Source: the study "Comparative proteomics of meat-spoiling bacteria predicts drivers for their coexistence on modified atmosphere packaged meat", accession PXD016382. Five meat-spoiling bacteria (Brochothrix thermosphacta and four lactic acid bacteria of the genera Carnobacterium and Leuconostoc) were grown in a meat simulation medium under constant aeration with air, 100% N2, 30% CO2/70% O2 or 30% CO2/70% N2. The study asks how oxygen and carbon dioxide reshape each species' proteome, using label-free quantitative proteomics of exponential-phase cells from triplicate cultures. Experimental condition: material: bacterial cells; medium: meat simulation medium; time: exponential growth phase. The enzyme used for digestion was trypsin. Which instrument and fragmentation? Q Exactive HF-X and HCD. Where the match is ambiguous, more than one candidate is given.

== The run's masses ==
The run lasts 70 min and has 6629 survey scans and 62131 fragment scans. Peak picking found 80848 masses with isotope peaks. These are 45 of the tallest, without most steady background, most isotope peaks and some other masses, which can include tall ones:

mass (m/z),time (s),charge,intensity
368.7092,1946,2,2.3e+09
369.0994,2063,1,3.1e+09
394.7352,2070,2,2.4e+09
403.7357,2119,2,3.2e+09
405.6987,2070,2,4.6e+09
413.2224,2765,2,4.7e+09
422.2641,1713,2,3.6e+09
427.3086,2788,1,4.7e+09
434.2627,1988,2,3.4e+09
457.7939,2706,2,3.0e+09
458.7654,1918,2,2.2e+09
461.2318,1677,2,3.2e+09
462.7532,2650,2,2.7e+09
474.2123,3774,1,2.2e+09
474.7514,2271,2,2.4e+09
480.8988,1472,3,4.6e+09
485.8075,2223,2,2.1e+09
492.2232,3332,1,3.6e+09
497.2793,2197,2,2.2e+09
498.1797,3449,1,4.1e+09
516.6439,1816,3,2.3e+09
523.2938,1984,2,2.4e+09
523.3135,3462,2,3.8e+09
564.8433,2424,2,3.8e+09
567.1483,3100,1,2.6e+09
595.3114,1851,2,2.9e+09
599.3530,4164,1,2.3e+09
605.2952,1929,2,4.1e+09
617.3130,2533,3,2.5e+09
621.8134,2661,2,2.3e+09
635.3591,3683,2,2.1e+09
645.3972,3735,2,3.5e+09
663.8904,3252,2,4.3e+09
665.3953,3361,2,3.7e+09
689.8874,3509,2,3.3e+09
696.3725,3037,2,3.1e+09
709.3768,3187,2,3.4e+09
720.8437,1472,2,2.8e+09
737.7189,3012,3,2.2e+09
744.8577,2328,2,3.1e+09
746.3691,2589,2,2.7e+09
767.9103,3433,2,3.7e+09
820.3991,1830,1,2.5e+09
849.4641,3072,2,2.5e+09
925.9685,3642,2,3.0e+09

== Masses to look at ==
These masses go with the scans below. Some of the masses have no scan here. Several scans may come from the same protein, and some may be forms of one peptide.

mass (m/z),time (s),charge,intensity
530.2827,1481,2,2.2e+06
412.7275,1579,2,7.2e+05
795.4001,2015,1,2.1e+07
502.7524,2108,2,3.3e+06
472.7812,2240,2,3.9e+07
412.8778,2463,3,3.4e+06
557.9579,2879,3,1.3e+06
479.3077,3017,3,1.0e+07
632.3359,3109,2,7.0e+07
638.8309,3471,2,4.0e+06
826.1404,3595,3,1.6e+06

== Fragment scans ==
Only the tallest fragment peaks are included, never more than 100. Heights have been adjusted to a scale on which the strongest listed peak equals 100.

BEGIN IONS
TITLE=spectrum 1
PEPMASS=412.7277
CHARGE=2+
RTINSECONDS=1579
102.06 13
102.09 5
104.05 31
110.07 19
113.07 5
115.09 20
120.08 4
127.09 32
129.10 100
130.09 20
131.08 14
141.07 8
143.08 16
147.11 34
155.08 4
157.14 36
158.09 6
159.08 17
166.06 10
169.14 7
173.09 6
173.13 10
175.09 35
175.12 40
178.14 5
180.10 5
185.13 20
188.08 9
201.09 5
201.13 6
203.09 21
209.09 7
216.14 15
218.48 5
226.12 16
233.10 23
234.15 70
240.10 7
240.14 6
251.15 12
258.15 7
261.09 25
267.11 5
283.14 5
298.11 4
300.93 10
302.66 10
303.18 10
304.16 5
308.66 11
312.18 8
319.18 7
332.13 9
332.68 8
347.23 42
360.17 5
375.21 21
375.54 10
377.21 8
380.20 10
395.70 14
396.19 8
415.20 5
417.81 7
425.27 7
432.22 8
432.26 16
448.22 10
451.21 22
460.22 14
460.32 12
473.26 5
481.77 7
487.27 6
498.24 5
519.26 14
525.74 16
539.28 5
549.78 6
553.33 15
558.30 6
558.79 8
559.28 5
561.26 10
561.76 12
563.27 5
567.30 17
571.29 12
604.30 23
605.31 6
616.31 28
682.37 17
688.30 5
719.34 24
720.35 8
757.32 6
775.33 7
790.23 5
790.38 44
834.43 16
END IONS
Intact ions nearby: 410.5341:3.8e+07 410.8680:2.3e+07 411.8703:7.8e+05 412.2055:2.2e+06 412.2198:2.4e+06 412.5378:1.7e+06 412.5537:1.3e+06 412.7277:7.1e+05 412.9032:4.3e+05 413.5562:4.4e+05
Identified fragments:
175.12,y1
312.18,y2
425.27,y3
682.37,y5
377.21,y6++
143.08,b2
158.09,y1-NH3
332.68,y5-H2O++
115.09,a2
102.06,imm E
110.07,imm H
Ranking:
1. AAEQIHR	60%

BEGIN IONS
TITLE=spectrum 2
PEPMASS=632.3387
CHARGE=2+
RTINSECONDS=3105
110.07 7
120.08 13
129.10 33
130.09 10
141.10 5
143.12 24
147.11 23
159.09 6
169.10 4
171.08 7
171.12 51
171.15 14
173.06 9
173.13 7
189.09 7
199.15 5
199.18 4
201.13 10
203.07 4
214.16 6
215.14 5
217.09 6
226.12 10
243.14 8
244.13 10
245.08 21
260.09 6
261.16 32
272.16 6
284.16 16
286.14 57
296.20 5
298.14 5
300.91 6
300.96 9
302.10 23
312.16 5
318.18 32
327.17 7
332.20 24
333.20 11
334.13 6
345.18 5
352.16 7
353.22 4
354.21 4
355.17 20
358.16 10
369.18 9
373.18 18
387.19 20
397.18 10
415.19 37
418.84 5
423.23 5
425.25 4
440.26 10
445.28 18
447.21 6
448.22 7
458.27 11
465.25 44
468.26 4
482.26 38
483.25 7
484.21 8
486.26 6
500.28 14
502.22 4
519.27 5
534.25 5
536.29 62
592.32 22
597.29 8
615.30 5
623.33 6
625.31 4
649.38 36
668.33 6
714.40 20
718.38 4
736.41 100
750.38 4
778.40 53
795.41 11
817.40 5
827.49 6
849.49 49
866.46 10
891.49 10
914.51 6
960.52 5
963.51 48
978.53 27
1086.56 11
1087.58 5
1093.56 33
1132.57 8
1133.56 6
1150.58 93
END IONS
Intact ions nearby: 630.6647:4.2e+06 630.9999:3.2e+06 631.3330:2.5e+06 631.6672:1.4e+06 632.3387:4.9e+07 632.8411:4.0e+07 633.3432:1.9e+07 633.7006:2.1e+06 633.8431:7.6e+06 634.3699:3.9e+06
Identified fragments:
147.11,y1
261.16,y2
318.18,y3
465.25,y4
536.29,y5
649.38,y6
736.41,y7
849.49,y8
425.25,y8++
978.53,y9
1093.56,y10
1150.58,y11
171.12,b2
286.14,b3
415.19,b4
129.10,y1-H2O
130.09,y1-NH3
244.13,y2-NH3
448.22,y4-NH3
519.27,y5-NH3
960.52,y9-H2O
1132.57,y11-H2O
1133.56,y11-NH3
397.18,b4-H2O
597.29,b6-H2O
143.12,a2
387.19,a4
623.33,parent-H2O++
173.06,GD internal
173.13,LS-CO internal
201.13,LS internal
215.14,EL-CO internal
217.09,DE-CO internal
243.14,EL internal
245.08,DE internal
272.16,SIA internal
302.10,GDE internal
332.20,IAF internal
358.16,DEL internal
120.08,imm F
Ranking:
1. IGDELSIAFGNK	99%

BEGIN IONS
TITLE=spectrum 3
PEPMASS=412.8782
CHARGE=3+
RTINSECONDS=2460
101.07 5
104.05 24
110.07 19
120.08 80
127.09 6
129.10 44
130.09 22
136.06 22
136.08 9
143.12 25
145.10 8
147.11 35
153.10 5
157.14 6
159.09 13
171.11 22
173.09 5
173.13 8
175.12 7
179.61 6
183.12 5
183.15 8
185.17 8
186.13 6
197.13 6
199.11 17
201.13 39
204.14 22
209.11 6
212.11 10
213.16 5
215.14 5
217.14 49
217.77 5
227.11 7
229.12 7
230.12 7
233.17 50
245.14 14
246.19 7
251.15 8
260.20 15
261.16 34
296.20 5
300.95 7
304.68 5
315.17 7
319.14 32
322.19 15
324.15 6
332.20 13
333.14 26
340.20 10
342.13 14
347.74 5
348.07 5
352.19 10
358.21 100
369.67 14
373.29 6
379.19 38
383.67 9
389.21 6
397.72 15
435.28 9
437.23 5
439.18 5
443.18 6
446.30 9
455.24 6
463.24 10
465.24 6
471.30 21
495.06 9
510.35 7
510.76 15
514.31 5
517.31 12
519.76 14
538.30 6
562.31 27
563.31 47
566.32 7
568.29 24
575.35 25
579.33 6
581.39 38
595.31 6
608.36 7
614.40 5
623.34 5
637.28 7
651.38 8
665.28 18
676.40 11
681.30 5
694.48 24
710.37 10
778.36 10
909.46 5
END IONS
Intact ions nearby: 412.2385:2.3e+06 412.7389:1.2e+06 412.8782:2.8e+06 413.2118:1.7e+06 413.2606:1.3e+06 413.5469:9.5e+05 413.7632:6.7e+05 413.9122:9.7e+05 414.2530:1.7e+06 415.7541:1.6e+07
Identified fragments:
147.11,y1
204.14,y2
261.16,y3
358.21,y4
179.61,y4++
471.30,y5
608.36,y6
304.68,y6++
397.72,y7++
455.24,y8++
519.76,y9++
568.29,y10++
379.19,y10+++
199.11,b2
443.18,b4
383.67,b6++
129.10,y1-H2O
130.09,y1-NH3
186.13,y2-H2O
340.20,y4-H2O
389.21,y7-NH3++
510.76,y9-H2O++
171.11,a2
212.11,PGG internal
342.13,PED internal
437.23,WHL internal
439.18,DWH internal
665.28,PEDWH internal
778.36,PEDWHL internal
110.07,imm H
159.09,imm W
Ranking:
1. TPEDWHLPGGK	99%

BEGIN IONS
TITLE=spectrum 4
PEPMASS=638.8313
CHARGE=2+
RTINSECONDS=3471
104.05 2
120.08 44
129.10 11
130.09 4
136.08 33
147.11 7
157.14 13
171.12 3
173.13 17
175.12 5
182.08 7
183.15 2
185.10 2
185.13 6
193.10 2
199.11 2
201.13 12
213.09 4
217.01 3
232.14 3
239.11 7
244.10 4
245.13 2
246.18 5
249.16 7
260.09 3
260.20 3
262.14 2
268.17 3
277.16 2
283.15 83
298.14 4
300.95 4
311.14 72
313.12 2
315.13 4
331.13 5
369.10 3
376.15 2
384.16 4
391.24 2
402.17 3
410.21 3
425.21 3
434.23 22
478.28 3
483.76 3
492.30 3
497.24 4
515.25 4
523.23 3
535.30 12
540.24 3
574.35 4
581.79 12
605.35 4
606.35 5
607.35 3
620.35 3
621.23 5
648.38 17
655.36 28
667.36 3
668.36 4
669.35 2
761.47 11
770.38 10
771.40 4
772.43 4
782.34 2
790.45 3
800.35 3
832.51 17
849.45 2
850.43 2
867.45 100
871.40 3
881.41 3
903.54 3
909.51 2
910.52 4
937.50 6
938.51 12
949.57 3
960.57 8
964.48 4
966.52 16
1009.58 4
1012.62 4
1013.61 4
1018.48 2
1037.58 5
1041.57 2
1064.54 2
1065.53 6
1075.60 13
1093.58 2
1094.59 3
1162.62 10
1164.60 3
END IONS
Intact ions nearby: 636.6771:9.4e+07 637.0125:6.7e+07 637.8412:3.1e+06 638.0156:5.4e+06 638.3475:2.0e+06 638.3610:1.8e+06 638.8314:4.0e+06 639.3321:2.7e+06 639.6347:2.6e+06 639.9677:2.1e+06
Identified fragments:
175.12,y1
232.14,y2
492.30,y4
655.36,y5
867.45,y7
434.23,y7++
966.52,y8
483.76,y8++
311.14,b2
410.21,b3
850.43,y7-NH3
283.15,a2
171.12,IG internal
185.10,PD-CO internal
213.09,PD internal
376.15,PDY internal
523.23,PDYF internal
120.08,imm F
136.08,imm Y
Ranking:
1. FYVPDYFIGR	99%

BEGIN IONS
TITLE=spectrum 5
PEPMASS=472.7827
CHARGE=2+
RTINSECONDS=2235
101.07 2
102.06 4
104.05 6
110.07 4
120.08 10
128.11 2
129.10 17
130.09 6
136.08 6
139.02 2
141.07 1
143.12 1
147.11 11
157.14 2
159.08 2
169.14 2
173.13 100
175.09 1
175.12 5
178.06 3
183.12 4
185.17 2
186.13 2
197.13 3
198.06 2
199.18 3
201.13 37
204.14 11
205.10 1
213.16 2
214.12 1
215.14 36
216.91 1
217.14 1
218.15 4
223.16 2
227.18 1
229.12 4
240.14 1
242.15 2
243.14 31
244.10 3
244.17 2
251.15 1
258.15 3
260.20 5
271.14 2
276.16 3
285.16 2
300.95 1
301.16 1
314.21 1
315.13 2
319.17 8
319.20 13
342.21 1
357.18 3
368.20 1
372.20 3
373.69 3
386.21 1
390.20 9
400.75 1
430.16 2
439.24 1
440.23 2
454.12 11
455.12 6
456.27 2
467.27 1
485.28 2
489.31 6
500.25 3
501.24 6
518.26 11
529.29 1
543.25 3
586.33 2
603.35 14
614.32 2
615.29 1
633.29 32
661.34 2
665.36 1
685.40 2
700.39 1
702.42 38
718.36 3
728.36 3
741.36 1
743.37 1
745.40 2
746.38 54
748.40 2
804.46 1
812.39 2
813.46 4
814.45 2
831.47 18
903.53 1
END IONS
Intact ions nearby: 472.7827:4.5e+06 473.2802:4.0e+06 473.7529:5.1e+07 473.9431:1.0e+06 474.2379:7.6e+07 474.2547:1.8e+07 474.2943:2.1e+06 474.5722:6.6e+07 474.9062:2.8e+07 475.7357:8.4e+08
Identified fragments:
147.11,y1
218.15,y2
319.20,y3
489.31,y5
603.35,y6
702.42,y7
831.47,y8
243.14,b2
342.21,b3
129.10,y1-H2O
130.09,y1-NH3
201.13,y2-NH3
586.33,y6-NH3
685.40,y7-NH3
813.46,y8-H2O
814.45,y8-NH3
215.14,a2
314.21,a3
271.14,VNG internal
285.16,NGI internal
386.21,NGIT internal
102.06,imm E
Ranking:
1. IEVNGITAK	99%

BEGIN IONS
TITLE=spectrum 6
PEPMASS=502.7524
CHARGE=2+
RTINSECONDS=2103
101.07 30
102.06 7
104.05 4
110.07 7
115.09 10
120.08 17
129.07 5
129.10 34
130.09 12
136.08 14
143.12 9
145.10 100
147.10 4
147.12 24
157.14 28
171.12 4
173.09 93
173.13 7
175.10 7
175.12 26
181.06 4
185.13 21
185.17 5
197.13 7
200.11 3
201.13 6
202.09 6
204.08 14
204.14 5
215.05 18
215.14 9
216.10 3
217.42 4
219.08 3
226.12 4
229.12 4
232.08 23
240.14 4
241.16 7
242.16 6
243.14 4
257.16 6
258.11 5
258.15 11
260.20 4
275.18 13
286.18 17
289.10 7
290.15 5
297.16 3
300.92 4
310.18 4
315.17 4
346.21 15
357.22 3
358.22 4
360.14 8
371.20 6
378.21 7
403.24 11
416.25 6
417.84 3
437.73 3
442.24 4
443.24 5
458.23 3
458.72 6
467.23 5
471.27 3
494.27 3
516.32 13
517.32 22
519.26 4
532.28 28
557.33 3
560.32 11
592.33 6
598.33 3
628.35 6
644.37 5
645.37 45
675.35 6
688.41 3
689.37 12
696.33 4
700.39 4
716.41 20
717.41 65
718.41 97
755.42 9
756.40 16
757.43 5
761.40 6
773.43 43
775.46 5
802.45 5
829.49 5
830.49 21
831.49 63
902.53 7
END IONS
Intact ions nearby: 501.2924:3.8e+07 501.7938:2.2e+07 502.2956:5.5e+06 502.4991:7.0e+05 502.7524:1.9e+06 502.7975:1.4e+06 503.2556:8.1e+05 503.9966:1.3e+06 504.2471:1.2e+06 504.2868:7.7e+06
Identified fragments:
175.12,y1
290.15,y2
403.24,y3
532.28,y4
645.37,y5
773.43,y6
467.23,y7++
232.08,b2
360.14,b3
755.42,y6-H2O
756.40,y6-NH3
378.21,y6-H2O++
458.23,y7-H2O++
458.72,y7-NH3++
204.08,a2
101.07,imm Q
102.06,imm E
Ranking:
1. AC(cam)QIELDR	99%

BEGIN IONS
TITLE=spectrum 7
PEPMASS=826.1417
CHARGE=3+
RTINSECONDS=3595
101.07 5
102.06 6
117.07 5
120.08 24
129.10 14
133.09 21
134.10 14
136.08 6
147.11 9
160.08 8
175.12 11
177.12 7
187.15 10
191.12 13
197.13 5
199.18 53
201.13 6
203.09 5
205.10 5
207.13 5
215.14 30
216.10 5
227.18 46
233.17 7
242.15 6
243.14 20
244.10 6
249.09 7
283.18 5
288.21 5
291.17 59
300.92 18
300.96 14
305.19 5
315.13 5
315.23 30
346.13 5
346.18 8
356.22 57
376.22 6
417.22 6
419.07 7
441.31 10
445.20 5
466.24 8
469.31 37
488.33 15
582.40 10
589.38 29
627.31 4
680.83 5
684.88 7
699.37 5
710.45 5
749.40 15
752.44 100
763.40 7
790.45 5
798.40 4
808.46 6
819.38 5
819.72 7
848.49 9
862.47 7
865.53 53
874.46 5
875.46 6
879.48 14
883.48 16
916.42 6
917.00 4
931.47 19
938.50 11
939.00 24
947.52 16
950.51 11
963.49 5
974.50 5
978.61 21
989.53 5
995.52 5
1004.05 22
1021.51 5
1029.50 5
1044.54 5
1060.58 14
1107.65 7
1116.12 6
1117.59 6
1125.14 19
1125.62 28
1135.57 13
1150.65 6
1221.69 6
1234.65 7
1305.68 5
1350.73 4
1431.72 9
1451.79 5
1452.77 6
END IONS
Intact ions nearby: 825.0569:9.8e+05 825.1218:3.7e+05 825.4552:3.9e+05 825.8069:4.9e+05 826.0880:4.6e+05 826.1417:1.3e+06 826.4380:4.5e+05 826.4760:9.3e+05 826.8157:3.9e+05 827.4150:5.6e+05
Identified fragments:
175.12,y1
288.21,y2
488.33,y4
589.38,y5
752.44,y6
865.53,y7
978.61,y8
1107.65,y9
1221.69,y10
1350.73,y11
1451.79,y12
790.45,y13++
883.48,y15++
947.52,y16++
1004.05,y17++
1060.58,y18++
227.18,b2
356.22,b3
469.31,b4
582.40,b5
710.45,b6
684.88,b12++
749.40,b13++
938.50,y16-H2O++
939.00,y16-NH3++
1116.12,y19-H2O++
879.48,b8-NH3
199.18,a2
441.31,a4
201.13,SL internal
215.14,LE-CO internal
216.10,EN-CO internal
242.15,IQ internal
243.14,LE internal
244.10,EN internal
315.13,QGE internal
101.07,imm Q
102.06,imm E
136.08,imm Y
Ranking:
1. LLELIQGEKTENELIYTSLIR selected as M+1	99%

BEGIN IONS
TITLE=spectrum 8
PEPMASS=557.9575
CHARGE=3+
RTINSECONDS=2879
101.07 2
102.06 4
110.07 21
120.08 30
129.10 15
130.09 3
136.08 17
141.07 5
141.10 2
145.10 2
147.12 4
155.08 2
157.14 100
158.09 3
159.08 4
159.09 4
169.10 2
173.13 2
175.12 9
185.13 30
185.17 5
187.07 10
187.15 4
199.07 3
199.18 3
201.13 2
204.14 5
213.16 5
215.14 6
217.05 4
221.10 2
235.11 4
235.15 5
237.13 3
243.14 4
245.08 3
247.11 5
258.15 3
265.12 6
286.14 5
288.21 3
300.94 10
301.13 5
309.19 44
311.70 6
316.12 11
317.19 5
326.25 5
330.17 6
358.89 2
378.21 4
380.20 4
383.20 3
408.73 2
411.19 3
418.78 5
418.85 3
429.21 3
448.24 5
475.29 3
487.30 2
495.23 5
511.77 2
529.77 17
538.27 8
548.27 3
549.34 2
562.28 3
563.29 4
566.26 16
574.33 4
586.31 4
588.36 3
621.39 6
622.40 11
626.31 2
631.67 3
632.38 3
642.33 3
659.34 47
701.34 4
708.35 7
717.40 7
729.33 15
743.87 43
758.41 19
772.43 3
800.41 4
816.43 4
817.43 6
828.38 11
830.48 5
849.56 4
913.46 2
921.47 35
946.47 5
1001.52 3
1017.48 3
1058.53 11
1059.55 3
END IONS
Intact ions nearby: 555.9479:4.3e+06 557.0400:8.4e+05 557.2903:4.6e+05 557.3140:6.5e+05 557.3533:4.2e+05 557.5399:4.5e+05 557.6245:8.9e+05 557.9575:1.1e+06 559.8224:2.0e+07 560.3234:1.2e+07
Identified fragments:
175.12,y1
317.19,y3
448.24,y4
562.28,y5
659.34,y6
330.17,y6++
758.41,y7
921.47,y8
1058.53,y9
529.77,y9++
586.31,y10++
708.35,y12++
743.87,y13++
800.41,y14++
185.13,b2
913.46,b8
158.09,y1-NH3
642.33,y11-NH3++
157.14,a2
159.08,AD-CO internal
187.07,AD internal
215.14,EL-CO internal
243.14,EL internal
245.08,DE internal
301.13,HY internal
316.12,ADE internal
429.21,IADE internal
495.23,DELH internal
102.06,imm E
110.07,imm H
136.08,imm Y
563.29,y5 M+1
Ranking:
1. AIADELHYVPNMAAR selected as M+1	99%

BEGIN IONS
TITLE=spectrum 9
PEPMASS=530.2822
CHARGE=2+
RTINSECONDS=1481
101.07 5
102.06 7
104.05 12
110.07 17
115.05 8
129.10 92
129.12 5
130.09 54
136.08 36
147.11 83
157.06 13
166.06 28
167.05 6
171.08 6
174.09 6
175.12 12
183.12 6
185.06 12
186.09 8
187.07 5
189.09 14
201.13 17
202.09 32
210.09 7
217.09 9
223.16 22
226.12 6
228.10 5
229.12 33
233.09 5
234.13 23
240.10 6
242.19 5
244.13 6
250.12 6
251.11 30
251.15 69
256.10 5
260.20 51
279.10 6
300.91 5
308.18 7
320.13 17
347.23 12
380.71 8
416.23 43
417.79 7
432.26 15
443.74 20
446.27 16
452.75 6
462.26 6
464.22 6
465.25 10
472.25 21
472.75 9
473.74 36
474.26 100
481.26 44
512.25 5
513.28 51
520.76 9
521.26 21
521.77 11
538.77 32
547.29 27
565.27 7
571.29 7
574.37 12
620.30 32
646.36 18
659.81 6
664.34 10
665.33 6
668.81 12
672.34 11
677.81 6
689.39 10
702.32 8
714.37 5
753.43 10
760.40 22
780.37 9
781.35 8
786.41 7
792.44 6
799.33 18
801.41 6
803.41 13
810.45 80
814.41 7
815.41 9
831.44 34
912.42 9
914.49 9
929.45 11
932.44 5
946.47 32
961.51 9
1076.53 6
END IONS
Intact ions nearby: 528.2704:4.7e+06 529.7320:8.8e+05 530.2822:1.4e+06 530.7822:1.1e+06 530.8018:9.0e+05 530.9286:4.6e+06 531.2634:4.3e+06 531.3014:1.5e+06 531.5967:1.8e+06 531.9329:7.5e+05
Identified fragments:
175.12,y1
432.26,y3
547.29,y4
646.36,y5
760.40,y6
380.71,y6++
831.44,y7
416.23,y7++
946.47,y8
473.74,y8++
229.12,b2
814.41,y7-NH3
929.45,y8-NH3
201.13,a2
521.77,parent-NH3++
102.06,imm E
129.12,imm R
Ranking:
1. IDANVDKER	99%

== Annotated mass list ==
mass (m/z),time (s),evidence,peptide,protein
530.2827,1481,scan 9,IDANVDKER,LssY C-terminal domain-containing protein (A0AAW9JTV0)
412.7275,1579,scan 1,AAEQIHR (uncertain),"LacI family DNA-binding transcriptional regulator (A0AAW9JN13), if the peptide is right"
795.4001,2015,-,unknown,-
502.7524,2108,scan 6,AC(cam)QIELDR,LacI family DNA-binding transcriptional regulator (A0AAW9JN13)
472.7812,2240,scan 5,IEVNGITAK,rqcP
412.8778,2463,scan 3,TPEDWHLPGGK,LssY C-terminal domain-containing protein (A0AAW9JTV0)
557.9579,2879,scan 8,AIADELHYVPNMAAR selected as M+1,LacI family DNA-binding transcriptional regulator (A0AAW9JN13)
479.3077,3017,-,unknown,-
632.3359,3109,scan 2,IGDELSIAFGNK,rqcP
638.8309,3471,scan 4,FYVPDYFIGR,LssY C-terminal domain-containing protein (A0AAW9JTV0)
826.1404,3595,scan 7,LLELIQGEKTENELIYTSLIR selected as M+1,LacI family DNA-binding transcriptional regulator (A0AAW9JN13)

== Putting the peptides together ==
- Scans 2 and 5: 2 peptides of RQC P-site tRNA stabilizing factor (rqcP, A0AAW9JQK5). These scans cover residues 28-36 and 43-54 of its 91 residues.
- Scans 3, 4 and 9: 3 peptides of LssY C-terminal domain-containing protein (RAK27_10025, A0AAW9JTV0). These scans cover residues 67-76, 171-181 and 208-216 of its 274 residues.
- Scans 6, 7 and 8: 3 peptides of LacI family DNA-binding transcriptional regulator (RAK27_03970, A0AAW9JN13). These scans cover residues 38-52, 190-197 and 293-313 of its 323 residues. Scan 1 may belong here too.